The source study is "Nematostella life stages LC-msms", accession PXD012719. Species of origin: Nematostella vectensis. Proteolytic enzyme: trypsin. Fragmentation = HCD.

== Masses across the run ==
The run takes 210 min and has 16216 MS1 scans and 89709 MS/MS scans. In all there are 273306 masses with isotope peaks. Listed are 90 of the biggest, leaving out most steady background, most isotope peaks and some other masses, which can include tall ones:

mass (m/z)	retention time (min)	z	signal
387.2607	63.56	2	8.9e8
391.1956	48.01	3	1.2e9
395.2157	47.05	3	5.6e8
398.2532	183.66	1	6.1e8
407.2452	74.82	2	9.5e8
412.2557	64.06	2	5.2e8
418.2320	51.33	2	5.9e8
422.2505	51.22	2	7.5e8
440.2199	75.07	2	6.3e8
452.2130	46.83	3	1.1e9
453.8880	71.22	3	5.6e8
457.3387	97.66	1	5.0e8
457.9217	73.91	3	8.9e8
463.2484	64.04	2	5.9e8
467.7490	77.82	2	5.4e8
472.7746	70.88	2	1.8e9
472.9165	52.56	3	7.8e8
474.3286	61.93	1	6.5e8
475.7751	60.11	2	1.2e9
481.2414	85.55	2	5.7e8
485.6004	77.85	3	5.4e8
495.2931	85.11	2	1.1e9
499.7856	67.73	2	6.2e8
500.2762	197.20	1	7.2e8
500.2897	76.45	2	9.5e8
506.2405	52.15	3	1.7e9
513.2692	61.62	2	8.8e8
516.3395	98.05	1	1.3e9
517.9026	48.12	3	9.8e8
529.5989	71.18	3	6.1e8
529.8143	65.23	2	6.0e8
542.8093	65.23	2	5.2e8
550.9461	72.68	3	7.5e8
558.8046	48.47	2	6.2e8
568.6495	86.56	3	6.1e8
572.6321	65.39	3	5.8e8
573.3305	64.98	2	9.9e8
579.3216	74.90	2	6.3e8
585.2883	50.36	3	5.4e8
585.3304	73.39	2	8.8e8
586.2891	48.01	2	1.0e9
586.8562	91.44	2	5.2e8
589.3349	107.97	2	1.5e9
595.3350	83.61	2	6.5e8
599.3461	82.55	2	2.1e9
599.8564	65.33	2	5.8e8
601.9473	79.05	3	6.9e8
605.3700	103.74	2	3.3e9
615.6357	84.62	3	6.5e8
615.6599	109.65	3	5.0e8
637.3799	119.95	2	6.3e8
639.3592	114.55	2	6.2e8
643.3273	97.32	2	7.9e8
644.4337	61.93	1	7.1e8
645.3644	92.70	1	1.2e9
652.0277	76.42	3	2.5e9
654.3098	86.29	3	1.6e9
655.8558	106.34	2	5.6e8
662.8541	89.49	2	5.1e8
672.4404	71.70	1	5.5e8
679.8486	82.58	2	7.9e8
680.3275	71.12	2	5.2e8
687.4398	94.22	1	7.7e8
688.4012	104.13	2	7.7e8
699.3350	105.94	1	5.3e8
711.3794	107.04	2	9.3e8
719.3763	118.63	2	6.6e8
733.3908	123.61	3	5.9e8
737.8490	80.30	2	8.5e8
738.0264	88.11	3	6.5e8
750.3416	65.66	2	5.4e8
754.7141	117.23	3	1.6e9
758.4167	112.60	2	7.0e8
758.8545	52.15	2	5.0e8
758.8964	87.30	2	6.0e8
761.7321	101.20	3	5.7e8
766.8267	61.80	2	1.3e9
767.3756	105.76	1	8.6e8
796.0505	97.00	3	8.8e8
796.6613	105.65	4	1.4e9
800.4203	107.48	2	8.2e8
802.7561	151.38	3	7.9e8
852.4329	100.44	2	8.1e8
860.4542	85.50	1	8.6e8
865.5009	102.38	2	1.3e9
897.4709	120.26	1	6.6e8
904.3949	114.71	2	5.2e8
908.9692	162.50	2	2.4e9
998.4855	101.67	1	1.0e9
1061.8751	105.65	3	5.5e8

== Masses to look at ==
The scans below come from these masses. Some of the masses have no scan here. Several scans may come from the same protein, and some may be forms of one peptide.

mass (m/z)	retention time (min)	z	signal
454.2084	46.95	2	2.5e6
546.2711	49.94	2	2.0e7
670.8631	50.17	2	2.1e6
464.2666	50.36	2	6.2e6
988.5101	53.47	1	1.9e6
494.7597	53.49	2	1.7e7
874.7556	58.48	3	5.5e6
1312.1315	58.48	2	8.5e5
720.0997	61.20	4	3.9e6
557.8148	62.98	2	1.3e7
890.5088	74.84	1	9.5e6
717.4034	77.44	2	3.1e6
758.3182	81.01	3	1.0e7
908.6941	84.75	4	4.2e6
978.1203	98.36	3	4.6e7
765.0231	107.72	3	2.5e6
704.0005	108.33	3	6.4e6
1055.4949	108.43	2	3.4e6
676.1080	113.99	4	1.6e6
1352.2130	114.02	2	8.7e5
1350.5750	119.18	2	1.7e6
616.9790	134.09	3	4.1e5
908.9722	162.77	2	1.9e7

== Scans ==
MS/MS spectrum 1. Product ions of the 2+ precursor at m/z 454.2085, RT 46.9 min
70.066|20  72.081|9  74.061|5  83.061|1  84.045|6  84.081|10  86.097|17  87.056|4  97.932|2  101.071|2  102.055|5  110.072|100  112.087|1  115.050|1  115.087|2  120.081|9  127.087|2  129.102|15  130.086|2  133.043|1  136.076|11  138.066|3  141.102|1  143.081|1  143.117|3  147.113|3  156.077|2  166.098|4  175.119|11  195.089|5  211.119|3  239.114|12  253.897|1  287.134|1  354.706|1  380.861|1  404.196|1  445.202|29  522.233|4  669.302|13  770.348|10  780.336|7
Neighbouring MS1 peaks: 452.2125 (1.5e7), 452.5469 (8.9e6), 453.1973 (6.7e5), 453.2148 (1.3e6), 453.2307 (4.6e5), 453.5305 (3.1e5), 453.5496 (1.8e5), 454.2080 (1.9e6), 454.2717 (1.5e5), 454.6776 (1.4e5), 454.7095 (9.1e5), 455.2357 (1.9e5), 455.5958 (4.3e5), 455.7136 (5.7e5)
Annotation:
74.061	Imm-T
84.045	Imm-E-H2O
102.055	Imm-E
110.072	Imm-H
112.087	Imm-R-NH3
120.081	Imm-F
175.119	y1
211.119	a2
239.114	b2
287.134	y2-NH3
445.202	p-H2O 2+
522.233	y4
669.302	y5
770.348	y6
Suggested sequence: HTFSMER
Certainty: 0.90
Source protein: Neurexin-4 (NEMVEDRAFT_v1g240263, A7RRW5)

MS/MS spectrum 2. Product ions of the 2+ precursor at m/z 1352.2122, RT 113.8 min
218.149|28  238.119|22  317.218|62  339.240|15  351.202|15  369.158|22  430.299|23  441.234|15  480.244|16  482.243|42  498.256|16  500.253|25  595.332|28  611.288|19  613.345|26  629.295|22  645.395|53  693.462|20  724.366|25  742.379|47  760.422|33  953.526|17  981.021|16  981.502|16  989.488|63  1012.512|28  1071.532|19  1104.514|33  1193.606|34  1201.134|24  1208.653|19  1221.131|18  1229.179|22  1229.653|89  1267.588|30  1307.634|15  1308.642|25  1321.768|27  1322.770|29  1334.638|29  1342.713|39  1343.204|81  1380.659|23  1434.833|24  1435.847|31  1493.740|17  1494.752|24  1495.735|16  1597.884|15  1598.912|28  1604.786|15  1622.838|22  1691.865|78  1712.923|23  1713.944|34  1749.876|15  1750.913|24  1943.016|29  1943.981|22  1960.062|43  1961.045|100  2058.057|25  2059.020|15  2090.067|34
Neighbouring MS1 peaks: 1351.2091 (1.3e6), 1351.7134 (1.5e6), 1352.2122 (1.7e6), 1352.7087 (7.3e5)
Annotation:
218.149	y2
317.218	y3
339.240	int. PIK
430.299	y4
441.234	int. PTIE
482.243	b5-H2O
500.253	b5
595.332	b6-H2O
613.345	b6
645.395	y6
693.462	int. PIKQLL
724.366	b7-H2O
742.379	b7
760.422	y7
989.488	y9
1104.514	y10
1208.653	b11
1267.588	y11
1321.768	b12
1322.770	b12 13C
1342.713	p-NH3 2+
1343.204	p-NH3 2+ 13C
1380.659	y12
1434.833	b13
1435.847	b13 13C
1493.740	y13
1494.752	y13 13C
1597.884	b14
1604.786	y14-NH3
1712.923	b15
1749.876	y15
1943.016	y17-NH3
1960.062	y17
Suggested sequence: IMGPTIEPIKQLLYDNDDTNIVAK isolated at M+2
Certainty: 0.99
Source protein: Neurexin-4 (NEMVEDRAFT_v1g240263, A7RRW5)

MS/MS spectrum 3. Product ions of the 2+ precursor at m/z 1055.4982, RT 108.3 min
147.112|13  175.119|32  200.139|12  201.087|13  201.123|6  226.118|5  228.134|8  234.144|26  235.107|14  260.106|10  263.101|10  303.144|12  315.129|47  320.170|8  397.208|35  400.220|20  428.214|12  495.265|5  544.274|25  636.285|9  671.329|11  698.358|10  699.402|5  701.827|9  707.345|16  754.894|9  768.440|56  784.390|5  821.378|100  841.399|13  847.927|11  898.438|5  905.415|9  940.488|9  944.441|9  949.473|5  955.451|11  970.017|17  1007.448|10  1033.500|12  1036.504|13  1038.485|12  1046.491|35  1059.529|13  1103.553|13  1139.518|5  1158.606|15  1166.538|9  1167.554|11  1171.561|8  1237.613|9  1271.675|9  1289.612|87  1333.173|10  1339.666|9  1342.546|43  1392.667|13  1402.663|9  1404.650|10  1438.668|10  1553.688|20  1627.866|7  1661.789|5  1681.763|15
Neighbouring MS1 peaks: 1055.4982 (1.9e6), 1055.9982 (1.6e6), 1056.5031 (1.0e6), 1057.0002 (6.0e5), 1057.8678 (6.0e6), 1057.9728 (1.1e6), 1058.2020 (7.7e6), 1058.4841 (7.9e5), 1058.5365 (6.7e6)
Annotation:
175.119	y1
201.123	int. SL
303.144	b2-NH3
320.170	b2
768.440	y6
821.378	b7
940.488	y8
1007.448	b9
1046.491	p-H2O 2+
1103.553	y9
1289.612	y11
1342.546	b12
1404.650	y12
1661.789	y15
Suggested sequence: YREGSLDGEYGDVSLFFR
Certainty: 0.90
Source protein: Neurexin-4 (NEMVEDRAFT_v1g240263, A7RRW5)
Looks chimeric with: AENIKDC(cam)LESELYFYSK/2 at m/z 1055.00, with y1 147.112, b2 201.087, y2 234.144, b3 315.129, y3 397.208, b4 428.214, y4 544.274, y5 707.345, y7 949.473, y8 1036.504, y12 1553.688

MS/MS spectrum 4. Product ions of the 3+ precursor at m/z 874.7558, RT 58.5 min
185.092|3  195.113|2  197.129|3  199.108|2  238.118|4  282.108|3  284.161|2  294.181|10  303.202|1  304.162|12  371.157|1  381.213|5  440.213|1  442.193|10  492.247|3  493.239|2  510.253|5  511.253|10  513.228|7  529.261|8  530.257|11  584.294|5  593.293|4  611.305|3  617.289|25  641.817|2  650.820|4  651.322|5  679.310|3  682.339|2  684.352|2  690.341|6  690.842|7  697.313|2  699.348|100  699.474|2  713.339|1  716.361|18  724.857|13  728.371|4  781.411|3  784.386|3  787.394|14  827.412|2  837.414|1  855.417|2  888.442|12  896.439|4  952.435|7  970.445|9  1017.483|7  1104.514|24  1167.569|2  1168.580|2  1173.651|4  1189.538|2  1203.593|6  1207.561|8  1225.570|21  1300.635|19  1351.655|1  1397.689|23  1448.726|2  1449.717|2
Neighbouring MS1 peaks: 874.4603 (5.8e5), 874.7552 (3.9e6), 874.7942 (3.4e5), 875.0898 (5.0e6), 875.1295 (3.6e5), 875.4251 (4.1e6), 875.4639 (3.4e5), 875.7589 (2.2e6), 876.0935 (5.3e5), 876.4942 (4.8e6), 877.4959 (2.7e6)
Annotation:
185.092	int. PS
195.113	int. PP
197.129	int. PV
199.108	int. PT
284.161	int. PVS
294.181	int. PPV
304.162	y2
371.157	int. DPSA
381.213	int. PPVS
440.213	b4-H2O
442.193	int. PTQD
510.253	int. PPVSE
511.253	b5-H2O
513.228	y4-NH3
529.261	b5
530.257	y4
593.293	y11-H2O 2+
611.305	int. PPVSET
617.289	y5
641.817	y12-H2O 2+
650.820	y12 2+
651.322	y12 2+ 13C
690.341	y13-H2O 2+
690.842	y13-H2O 2+ 13C
699.348	y13 2+
716.361	y6
787.394	y7
837.414	b8-H2O
855.417	b8
888.442	y8
952.435	b9-H2O
970.445	b9
1017.483	y9
1104.514	y10
1203.593	y11
1207.561	b12-H2O
1225.570	b12
1300.635	y12
1397.689	y13
Suggested sequence: EAEKAPTQDPSAPPVSETAVSPEER
Certainty: 0.99
Source protein: Uncharacterized protein (NEMVEDRAFT_v1g248893, A7TCV6)

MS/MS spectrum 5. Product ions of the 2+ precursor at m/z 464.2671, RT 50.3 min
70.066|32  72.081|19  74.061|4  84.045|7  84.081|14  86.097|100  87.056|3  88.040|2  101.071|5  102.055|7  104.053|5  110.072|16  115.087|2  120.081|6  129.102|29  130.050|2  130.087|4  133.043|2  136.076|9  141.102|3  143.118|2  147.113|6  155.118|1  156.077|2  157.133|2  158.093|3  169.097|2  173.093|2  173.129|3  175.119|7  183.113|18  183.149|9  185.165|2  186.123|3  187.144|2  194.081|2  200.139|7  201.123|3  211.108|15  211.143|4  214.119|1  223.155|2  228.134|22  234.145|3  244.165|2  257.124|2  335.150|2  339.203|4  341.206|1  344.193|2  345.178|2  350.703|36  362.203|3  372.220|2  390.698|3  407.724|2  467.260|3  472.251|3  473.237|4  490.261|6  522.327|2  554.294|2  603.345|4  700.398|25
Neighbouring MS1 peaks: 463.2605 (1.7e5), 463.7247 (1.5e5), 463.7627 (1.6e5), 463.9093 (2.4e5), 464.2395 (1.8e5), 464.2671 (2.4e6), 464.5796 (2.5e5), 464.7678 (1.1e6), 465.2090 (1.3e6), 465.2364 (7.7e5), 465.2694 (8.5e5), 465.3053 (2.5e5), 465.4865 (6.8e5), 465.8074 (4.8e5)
Annotation:
70.066	Imm-P
84.045	Imm-Q-NH3
84.081	Imm-K-NH3
86.097	Imm-L/I
87.056	Imm-N
101.071	Imm-Q
129.102	y1-H2O
130.087	y1-NH3
147.113	y1
183.149	int. PL-CO
200.139	a2
211.108	b2-NH3
211.143	int. PL
228.134	b2
234.145	y2
257.124	int. QQ
339.203	int. PLQ
344.193	y3-H2O
345.178	y3-NH3
350.703	y6 2+
362.203	y3
407.724	y7 2+
467.260	int. PLQQ
472.251	y4-H2O
473.237	y4-NH3
490.261	y4
554.294	int. PLQQS
603.345	y5
700.398	y6
Suggested sequence: LNPLQQSK
Certainty: 0.99
Source protein: Neurexin-4 (NEMVEDRAFT_v1g240263, A7RRW5)

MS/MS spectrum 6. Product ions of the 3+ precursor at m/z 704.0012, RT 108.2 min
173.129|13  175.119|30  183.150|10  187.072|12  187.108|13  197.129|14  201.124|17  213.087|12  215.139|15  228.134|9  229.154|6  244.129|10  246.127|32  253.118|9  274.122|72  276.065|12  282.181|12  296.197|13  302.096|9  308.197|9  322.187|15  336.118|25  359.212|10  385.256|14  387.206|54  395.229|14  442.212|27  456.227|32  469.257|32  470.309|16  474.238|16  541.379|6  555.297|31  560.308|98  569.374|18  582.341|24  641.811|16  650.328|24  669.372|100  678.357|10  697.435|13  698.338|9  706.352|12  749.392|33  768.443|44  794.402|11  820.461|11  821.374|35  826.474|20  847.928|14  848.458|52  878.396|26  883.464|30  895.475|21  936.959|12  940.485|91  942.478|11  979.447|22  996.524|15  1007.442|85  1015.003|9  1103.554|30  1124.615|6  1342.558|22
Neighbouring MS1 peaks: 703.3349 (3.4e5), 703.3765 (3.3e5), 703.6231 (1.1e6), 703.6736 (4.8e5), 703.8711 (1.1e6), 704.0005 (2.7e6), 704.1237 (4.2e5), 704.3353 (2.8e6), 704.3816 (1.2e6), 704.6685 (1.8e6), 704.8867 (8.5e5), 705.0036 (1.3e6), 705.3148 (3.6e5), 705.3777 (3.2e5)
Same neutral mass as scan 3, at another charge and at about the same time. The peaks in common include that scan's b7, b9, b12, y1, y6, y8 and y9.
Annotation:
175.119	y1
302.096	int. DGE
322.187	y2
336.118	int. YGD
469.257	y3
582.341	y4
669.372	y5
678.357	a6
706.352	b6
768.443	y6
821.374	b7
878.396	b8
883.464	y7
940.485	y8
979.447	a9
1007.442	b9
1103.554	y9
1342.558	b12
Suggested sequence: YREGSLDGEYGDVSLFFR
Certainty: 0.99
Source protein: Neurexin-4 (NEMVEDRAFT_v1g240263, A7RRW5)

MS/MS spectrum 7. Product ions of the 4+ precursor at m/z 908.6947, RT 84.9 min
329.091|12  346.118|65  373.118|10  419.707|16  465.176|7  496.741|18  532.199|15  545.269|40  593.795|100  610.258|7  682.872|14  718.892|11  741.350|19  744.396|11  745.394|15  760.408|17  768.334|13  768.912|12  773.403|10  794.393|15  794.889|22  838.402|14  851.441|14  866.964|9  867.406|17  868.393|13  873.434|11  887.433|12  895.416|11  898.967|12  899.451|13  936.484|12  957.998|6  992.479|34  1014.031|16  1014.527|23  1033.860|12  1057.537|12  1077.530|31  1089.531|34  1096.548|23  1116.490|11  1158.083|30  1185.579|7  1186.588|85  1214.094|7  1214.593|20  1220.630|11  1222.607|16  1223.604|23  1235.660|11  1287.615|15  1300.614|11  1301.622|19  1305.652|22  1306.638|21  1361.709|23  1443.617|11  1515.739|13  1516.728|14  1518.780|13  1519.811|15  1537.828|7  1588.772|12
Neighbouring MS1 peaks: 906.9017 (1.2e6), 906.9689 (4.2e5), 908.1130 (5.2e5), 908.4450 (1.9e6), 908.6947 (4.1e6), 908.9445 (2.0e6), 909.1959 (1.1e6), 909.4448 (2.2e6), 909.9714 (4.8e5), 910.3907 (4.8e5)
Annotation:
329.091	b3-NH3
346.118	b3
419.707	y8 2+
465.176	int. WYD
496.741	y10 2+
532.199	b4
545.269	y11 2+
593.795	y12 2+
741.350	y7
838.402	y8
895.416	y9
992.479	y10
1033.860	y31 3+
1089.531	y11
1186.588	y12
1214.094	b23-H2O 2+
1214.593	b23-NH3 2+
1287.615	y13
1361.709	y28 2+
Suggested sequence: C(cam)GQWYDVPSVPTRPIPGPHGAATPPPGPPGGPEER isolated at M+1
Certainty: 0.90
Source protein: Neurexin-4 (NEMVEDRAFT_v1g240263, A7RRW5)

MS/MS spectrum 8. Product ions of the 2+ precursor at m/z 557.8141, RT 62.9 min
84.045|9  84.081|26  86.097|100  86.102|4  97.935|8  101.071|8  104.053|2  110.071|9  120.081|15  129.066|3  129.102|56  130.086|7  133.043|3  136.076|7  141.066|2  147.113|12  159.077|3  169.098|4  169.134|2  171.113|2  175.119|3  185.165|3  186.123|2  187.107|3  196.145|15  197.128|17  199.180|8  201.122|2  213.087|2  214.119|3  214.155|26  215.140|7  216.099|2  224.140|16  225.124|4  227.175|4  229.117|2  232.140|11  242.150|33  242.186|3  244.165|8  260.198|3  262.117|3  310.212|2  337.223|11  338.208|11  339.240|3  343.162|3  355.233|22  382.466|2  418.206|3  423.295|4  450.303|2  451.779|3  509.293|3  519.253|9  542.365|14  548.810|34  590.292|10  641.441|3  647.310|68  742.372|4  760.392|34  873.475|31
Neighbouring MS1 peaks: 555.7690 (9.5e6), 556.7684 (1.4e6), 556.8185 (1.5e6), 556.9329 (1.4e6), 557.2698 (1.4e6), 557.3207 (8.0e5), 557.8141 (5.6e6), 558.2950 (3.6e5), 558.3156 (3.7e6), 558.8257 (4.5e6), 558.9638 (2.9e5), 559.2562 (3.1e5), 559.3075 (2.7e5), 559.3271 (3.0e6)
Annotation:
84.045	Imm-E-H2O
86.097	Imm-L/I
101.071	a1
129.066	int. GA
141.066	int. TG-H2O
159.077	int. TG
171.113	int. IG
175.119	y1
199.180	int. LL-CO
214.155	a2
224.140	b2-H2O
225.124	b2-NH3
227.175	int. LL
232.140	y2
242.150	b2
337.223	b3-H2O
338.208	b3-NH3
355.233	b3
418.206	y4
450.303	b4-H2O
519.253	y5
548.810	p-H2O 2+
590.292	y6
647.310	y7
760.392	y8
873.475	y9
Suggested sequence: QLLIGATGEGR
Certainty: 0.99
Source protein: Neurexin-4 (NEMVEDRAFT_v1g240263, A7RRW5)

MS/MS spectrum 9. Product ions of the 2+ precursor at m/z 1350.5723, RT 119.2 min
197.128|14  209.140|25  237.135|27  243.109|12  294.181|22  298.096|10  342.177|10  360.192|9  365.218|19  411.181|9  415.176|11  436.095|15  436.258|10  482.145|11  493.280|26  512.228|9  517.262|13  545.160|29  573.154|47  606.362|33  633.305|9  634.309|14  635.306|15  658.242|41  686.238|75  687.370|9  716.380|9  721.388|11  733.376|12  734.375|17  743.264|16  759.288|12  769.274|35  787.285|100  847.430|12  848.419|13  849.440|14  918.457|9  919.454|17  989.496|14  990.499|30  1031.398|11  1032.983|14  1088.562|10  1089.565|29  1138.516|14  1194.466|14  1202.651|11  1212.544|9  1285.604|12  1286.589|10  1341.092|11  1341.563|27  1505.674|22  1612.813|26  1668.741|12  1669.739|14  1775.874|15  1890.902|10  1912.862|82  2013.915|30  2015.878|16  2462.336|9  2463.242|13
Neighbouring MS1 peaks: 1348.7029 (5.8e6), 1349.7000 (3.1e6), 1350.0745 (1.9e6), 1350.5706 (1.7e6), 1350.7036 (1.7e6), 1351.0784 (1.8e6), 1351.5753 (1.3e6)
Annotation:
294.181	y2
298.096	int. C(cam)H
365.218	y3
411.181	int. C(cam)HL
436.095	b3
436.258	y4
493.280	y5
512.228	int. C(cam)HLT
545.160	a4
573.154	b4
606.362	y6
658.242	a5
686.238	b5
721.388	y7
759.288	a6
769.274	b6-H2O
787.285	b6
849.440	y8
1031.398	b8
1138.516	y10
1194.466	b9
1212.544	y20 2+
1285.604	y11
1341.563	p-NH3 2+
1505.674	y13
1668.741	y14
1669.739	y14 13C
1912.862	y16
2013.915	y17
Suggested sequence: C(cam)DC(cam)HLTPFYGYFC(cam)EQDLGAAFK isolated at M+1
Certainty: 0.99
Source protein: Neurexin-4 (NEMVEDRAFT_v1g240263, A7RRW5)

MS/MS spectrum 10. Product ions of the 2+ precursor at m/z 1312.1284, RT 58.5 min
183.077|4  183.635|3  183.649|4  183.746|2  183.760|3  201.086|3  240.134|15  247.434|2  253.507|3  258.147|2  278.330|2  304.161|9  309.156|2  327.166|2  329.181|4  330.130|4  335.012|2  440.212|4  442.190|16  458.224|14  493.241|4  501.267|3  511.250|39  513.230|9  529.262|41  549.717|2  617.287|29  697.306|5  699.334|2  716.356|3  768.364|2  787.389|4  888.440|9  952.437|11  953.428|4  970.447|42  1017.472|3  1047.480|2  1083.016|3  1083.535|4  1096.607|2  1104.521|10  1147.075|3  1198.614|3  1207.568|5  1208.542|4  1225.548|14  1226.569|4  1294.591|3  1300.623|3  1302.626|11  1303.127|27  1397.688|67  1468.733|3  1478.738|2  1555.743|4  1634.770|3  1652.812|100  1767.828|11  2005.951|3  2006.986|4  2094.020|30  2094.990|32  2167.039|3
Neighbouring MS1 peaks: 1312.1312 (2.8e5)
Annotation:
183.077	b2-H2O
201.086	b2
240.134	int. EK-H2O
258.147	int. EK
304.161	y2
309.156	int. PTQ-H2O
327.166	int. PTQ
329.181	int. AEK
330.130	b3
440.212	b4-H2O
442.190	int. PTQD
458.224	b4
501.267	a5
511.250	b5-H2O
513.230	y4-NH3
529.262	b5
617.287	y5
699.334	y6-NH3
716.356	y6
787.389	y7
888.440	y8
952.437	b9-H2O
953.428	b9-NH3
970.447	b9
1017.472	y9
1083.016	y21 2+
1104.521	y10
1147.075	y22 2+
1207.568	b12-H2O
1208.542	b12-NH3
1225.548	b12
1300.623	y12
1302.626	p-H2O 2+
1303.127	p-NH3 2+
1397.688	y13
1468.733	y14
1555.743	y15
1634.770	y16-H2O
1652.812	y16
1767.828	y17
2005.951	b20
2094.020	y20
Suggested sequence: EAEKAPTQDPSAPPVSETAVSPEER isolated at M+1
Certainty: 0.99
Source protein: Uncharacterized protein (NEMVEDRAFT_v1g248893, A7TCV6)

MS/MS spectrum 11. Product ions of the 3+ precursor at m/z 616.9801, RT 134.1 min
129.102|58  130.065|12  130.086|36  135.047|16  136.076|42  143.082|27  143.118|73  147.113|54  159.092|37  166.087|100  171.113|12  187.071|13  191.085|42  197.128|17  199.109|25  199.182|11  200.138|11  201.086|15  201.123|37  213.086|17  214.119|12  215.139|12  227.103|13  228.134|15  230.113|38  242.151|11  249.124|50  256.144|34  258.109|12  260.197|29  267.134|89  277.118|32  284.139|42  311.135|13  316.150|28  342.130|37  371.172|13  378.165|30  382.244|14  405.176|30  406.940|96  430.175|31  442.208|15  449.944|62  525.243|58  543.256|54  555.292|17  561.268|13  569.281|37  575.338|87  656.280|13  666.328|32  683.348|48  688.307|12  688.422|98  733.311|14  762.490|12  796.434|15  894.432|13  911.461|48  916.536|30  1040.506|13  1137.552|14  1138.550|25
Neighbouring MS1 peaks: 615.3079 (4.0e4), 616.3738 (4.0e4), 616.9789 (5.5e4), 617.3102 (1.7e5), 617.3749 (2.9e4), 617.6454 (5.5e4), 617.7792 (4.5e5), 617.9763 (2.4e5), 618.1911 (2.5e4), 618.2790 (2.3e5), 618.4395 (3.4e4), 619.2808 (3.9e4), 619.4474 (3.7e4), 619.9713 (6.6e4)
Annotation:
129.102	y1-H2O
130.086	y1-NH3
147.113	y1
249.124	a2
260.197	y2
277.118	b2
316.150	int. SEV
405.176	b3
575.338	y5
688.422	y6
733.311	b6
916.536	y8
Suggested sequence: FEQAQEAEDLISEVLK
Certainty: 0.99
Source protein: Uncharacterized protein (NEMVEDRAFT_v1g248425, A7T104)

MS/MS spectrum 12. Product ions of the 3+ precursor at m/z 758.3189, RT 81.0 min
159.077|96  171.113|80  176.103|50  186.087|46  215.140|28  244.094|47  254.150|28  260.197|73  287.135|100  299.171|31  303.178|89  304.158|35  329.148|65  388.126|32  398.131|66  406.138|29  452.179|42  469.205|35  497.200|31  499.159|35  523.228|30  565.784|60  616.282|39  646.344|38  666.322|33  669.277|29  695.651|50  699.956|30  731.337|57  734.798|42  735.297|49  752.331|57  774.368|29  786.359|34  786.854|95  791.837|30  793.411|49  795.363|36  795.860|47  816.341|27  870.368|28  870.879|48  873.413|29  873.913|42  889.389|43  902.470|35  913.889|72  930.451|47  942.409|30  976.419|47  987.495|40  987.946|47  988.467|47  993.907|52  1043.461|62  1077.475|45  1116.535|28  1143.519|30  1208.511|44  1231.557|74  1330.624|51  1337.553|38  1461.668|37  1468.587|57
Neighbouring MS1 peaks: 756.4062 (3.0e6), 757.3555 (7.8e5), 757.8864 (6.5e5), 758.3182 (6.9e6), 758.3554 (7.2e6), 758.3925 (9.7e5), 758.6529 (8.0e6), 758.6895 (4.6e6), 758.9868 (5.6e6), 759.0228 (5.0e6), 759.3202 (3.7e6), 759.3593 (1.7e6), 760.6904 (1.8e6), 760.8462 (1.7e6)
Annotation:
159.077	b2
287.135	b3
329.148	y2
406.138	int. C(cam)SGT
523.228	y4
669.277	y11 2+
734.798	y12 2+
735.297	y6-NH3
752.331	y6
870.368	y15 2+
889.389	y7
913.889	y16 2+
976.419	y8
993.907	y17 2+
1077.475	y9
1208.511	y10
1337.553	y11
1468.587	y12
Suggested sequence: TGQC(cam)SGTIMEMTSHTQGHYF
Certainty: 0.99
Source protein: Neurexin-4 (NEMVEDRAFT_v1g240263, A7RRW5)

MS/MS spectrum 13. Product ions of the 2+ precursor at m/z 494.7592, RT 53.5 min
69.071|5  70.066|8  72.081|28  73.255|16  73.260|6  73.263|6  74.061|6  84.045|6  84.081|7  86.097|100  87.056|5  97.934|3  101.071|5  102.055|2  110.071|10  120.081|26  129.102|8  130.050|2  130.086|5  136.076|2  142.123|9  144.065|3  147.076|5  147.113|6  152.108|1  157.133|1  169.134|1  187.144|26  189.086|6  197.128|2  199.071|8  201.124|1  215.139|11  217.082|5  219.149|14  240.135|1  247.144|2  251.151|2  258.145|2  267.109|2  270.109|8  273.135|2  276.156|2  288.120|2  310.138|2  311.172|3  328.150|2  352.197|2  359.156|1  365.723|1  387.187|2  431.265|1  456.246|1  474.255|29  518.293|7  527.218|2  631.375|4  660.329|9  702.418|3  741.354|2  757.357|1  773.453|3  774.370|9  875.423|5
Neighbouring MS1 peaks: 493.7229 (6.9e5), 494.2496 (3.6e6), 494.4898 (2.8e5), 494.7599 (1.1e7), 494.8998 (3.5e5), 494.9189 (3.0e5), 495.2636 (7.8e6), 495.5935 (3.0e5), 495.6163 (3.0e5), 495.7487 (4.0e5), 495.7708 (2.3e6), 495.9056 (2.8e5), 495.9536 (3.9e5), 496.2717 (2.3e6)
Annotation:
70.066	Imm-P
74.061	Imm-T
84.045	Imm-E-H2O
84.081	Imm-K-NH3
86.097	Imm-L/I
87.056	Imm-N
102.055	Imm-E
129.102	y1-H2O
130.086	y1-NH3
147.113	y1
187.144	a2
197.128	b2-H2O
215.139	b2
258.145	y2-H2O
276.156	y2
310.138	int. PTE-H2O
311.172	b3-H2O
328.150	int. PTE
456.246	y4-H2O
474.255	y4
660.329	y5
757.357	y6-NH3
774.370	y6
875.423	y7
Suggested sequence: ITNWPTEK
Certainty: 0.99
Source protein: Neurexin-4 (NEMVEDRAFT_v1g240263, A7RRW5)

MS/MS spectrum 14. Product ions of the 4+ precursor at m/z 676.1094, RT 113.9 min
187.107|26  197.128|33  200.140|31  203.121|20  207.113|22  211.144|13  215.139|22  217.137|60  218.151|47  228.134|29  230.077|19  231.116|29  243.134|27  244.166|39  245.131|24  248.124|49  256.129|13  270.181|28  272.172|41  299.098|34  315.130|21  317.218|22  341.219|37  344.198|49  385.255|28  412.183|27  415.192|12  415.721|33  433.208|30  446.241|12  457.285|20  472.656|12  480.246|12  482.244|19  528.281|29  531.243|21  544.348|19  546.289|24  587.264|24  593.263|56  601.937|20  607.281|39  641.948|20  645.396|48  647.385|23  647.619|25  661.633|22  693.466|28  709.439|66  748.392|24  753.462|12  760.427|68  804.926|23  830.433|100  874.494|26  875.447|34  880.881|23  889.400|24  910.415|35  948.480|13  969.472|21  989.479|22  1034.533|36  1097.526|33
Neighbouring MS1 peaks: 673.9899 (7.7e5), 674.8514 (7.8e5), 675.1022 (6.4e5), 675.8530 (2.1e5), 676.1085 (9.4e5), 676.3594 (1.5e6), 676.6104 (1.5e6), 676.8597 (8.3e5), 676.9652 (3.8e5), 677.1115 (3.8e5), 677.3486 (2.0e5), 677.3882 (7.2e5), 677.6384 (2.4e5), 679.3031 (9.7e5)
Annotation:
200.140	y2-H2O
217.137	a2
218.151	y2
245.131	b2
317.218	y3
482.244	b5-H2O
544.348	y5
645.396	y6
760.427	y7
875.447	y8
989.479	y9
Suggested sequence: IMGPTIEPIKQLLYDNDDTNIVAK
Certainty: 0.90
Source protein: Neurexin-4 (NEMVEDRAFT_v1g240263, A7RRW5)

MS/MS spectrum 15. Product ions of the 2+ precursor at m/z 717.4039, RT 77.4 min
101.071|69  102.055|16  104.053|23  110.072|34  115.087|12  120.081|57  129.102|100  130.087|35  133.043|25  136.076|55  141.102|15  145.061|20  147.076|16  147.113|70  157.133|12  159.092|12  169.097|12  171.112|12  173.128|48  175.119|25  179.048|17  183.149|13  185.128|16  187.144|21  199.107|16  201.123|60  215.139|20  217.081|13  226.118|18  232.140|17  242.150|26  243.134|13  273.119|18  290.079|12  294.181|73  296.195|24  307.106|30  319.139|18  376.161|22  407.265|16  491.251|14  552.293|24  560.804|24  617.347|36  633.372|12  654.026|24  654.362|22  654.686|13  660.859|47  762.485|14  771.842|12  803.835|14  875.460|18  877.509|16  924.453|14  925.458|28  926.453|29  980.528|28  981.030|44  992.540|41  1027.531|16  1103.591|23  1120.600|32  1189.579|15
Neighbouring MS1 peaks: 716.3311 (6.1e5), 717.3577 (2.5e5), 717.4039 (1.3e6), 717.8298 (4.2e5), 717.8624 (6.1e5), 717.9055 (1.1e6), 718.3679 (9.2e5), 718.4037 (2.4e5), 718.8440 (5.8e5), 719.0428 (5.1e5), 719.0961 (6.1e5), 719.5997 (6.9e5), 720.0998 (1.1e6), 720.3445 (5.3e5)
Annotation:
101.071	Imm-Q
120.081	Imm-F
129.102	y1-H2O
130.087	y1-NH3
147.113	y1
173.128	a2
201.123	b2
294.181	y2
296.195	b3-H2O
407.265	y3
552.293	y9-NH3 2+
560.804	y9 2+
617.347	y10 2+
660.859	y11 2+
762.485	y6
877.509	y7
992.540	y8
1120.600	y9
Suggested sequence: ISIQDDNKLIFK
Certainty: 0.99
Source protein: Neurexin-4 (NEMVEDRAFT_v1g240263, A7RRW5)

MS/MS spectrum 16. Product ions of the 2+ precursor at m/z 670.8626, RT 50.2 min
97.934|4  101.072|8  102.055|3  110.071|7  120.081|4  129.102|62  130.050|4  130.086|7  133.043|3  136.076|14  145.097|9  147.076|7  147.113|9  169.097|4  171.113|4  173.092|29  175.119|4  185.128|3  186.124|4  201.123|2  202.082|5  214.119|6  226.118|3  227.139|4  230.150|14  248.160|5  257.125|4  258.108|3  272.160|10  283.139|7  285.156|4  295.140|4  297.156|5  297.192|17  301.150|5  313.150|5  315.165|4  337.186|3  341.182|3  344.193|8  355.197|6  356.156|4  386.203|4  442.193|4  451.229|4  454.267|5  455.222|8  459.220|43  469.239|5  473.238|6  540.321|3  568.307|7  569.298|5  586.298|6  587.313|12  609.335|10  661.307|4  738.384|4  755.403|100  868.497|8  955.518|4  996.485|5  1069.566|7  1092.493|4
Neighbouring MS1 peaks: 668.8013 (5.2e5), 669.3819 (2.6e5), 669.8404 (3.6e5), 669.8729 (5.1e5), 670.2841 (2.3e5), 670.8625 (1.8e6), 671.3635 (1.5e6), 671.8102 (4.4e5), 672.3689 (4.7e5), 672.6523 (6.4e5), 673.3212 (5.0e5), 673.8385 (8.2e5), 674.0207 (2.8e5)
Annotation:
101.072	Imm-Q
130.050	y1-NH3
145.097	a2
147.076	y1
169.097	int. PA
171.113	int. AV
173.092	b2
186.124	int. VN-CO
201.123	int. SI
202.082	int. NS
214.119	int. VN
257.125	y2-H2O
258.108	y2-NH3
272.160	b3
283.139	int. VNS-H2O
285.156	int. AVN
295.140	int. PSQ-H2O
297.156	int. NSI-H2O
297.192	int. PAK
301.150	int. VNS
313.150	int. PSQ
315.165	int. NSI
386.203	b4
442.193	y4-NH3
455.222	b5-H2O
459.220	y4
473.238	b5
568.307	b6-H2O
569.298	b6-NH3
587.313	y5
609.335	int. PAKPSQ
738.384	y7-NH3
755.403	y7
868.497	y8
955.518	y9
1069.566	y10
Suggested sequence: TAVNSIPAKPSQQ
Certainty: 0.99
Source protein: Uncharacterized protein (NEMVEDRAFT_v1g241438, A7RXV9)

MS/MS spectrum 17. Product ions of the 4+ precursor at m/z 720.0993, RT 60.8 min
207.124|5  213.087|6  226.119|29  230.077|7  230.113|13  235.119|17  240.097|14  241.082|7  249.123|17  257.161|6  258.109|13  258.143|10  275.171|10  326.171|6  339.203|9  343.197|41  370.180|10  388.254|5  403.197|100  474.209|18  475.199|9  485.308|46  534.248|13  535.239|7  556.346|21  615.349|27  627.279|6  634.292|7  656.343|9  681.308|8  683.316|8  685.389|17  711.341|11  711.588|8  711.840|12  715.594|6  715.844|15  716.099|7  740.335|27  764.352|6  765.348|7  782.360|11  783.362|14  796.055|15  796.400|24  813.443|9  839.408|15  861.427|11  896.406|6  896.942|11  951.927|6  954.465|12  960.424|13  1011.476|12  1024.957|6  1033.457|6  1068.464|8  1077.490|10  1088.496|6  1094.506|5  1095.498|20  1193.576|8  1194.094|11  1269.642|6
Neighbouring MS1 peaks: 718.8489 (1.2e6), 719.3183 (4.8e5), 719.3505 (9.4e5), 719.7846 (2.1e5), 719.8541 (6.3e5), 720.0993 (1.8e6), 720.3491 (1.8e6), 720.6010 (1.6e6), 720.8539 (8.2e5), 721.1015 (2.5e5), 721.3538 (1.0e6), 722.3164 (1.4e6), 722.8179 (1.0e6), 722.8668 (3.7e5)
Annotation:
207.124	int. PH-CO
230.077	int. ND
230.113	a2
235.119	int. PH
240.097	b2-H2O
241.082	b2-NH3
257.161	y2-H2O
258.109	b2
258.143	y2-NH3
275.171	y2
339.203	int. PLQ
343.197	y6 2+
370.180	b7-H2O 2+
388.254	y3
474.209	b4-H2O
475.199	b4-NH3
485.308	y4
534.248	b10-H2O 2+
556.346	y5
627.279	b12-H2O 2+
685.389	y6
715.594	p-H2O 4+
715.844	p-NH3 4+
716.099	p-NH3 4+ 13C
740.335	b7-NH3
796.055	y22 3+
813.443	y7
839.408	b8-NH3
861.427	y15 2+
896.942	y16 2+
954.465	y17 2+
960.424	b18-NH3 2+
1011.476	y18 2+
1068.464	b10-NH3
1088.496	b20-NH3 2+
1193.576	y22 2+
1269.642	y11
Suggested sequence: QEPHPPAVNDADLSHAQEQQEAPLQK
Certainty: 0.99
Source protein: Uncharacterized protein (NEMVEDRAFT_v1g248893, A7TCV6)

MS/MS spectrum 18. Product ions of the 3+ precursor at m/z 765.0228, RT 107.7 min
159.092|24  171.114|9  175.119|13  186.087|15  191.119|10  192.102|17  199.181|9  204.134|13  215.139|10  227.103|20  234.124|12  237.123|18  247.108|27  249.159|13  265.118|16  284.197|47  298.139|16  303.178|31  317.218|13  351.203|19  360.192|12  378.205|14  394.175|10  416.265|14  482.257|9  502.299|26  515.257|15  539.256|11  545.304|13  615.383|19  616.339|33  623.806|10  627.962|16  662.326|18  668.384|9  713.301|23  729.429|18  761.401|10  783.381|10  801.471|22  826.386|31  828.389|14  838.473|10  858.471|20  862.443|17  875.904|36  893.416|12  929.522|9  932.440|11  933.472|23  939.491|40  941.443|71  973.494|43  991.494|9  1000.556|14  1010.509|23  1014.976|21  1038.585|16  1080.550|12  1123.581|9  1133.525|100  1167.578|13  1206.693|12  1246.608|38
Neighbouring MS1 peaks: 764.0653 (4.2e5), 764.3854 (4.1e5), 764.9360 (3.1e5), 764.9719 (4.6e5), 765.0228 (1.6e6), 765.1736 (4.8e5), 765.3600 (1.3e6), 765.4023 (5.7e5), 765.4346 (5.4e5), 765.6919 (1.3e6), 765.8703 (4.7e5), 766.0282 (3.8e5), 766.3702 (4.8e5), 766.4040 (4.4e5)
Annotation:
159.092	Imm-W
237.123	a2
247.108	b2-H2O
265.118	b2
351.203	y3
394.175	b3-H2O
627.962	y17 3+
668.384	y6
828.389	y15 2+
932.440	y17-H2O 2+
941.443	y17 2+
1014.976	y18 2+
Suggested sequence: YTFPEGERDAWGTDFAVGFK
Certainty: 0.90
Source protein: Neurexin-4 (NEMVEDRAFT_v1g240263, A7RRW5)

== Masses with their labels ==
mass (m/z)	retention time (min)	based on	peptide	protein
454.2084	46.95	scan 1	HTFSMER	Neurexin-4 (A7RRW5)
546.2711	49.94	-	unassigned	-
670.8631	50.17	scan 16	TAVNSIPAKPSQQ	Uncharacterized protein (A7RXV9)
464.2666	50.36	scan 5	LNPLQQSK	Neurexin-4 (A7RRW5)
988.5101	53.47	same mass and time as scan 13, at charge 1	ITNWPTEK	Neurexin-4 (A7RRW5)
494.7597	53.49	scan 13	ITNWPTEK	Neurexin-4 (A7RRW5)
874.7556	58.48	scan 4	EAEKAPTQDPSAPPVSETAVSPEER	Uncharacterized protein (A7TCV6)
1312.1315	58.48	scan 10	EAEKAPTQDPSAPPVSETAVSPEER isolated at M+1	Uncharacterized protein (A7TCV6)
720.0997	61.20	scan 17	QEPHPPAVNDADLSHAQEQQEAPLQK	Uncharacterized protein (A7TCV6)
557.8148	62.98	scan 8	QLLIGATGEGR	Neurexin-4 (A7RRW5)
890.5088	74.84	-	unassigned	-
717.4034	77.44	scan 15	ISIQDDNKLIFK	Neurexin-4 (A7RRW5)
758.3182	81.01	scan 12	TGQC(cam)SGTIMEMTSHTQGHYF	Neurexin-4 (A7RRW5)
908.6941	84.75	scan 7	C(cam)GQWYDVPSVPTRPIPGPHGAATPPPGPPGGPEER isolated at M+1	Neurexin-4 (A7RRW5)
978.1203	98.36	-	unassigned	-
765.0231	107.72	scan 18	YTFPEGERDAWGTDFAVGFK	Neurexin-4 (A7RRW5)
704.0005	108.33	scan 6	YREGSLDGEYGDVSLFFR	Neurexin-4 (A7RRW5)
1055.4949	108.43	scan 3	YREGSLDGEYGDVSLFFR	Neurexin-4 (A7RRW5)
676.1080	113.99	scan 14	IMGPTIEPIKQLLYDNDDTNIVAK	Neurexin-4 (A7RRW5)
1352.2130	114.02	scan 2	IMGPTIEPIKQLLYDNDDTNIVAK isolated at M+2	Neurexin-4 (A7RRW5)
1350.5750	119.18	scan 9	C(cam)DC(cam)HLTPFYGYFC(cam)EQDLGAAFK isolated at M+1	Neurexin-4 (A7RRW5)
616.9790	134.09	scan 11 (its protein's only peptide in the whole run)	FEQAQEAEDLISEVLK	Uncharacterized protein (A7T104) (rests on one peptide)
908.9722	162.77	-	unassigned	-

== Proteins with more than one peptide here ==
- Scans 1, 2, 3, 5, 6, 7, 8, 9, 12, 13, 14, 15 and 18: 11 peptides of Neurexin-4 (NEMVEDRAFT_v1g240263, A7RRW5). These scans cover residues 682-699, 783-790, 866-887, 895-934, 936-947, 973-979, 1010-1020, 1030-1061 and 1068-1102 of its 1177 residues.
- Scans 4, 10 and 17: 2 peptides of Uncharacterized protein (NEMVEDRAFT_v1g248893, A7TCV6). These scans cover residues 114-164 of its 471 residues.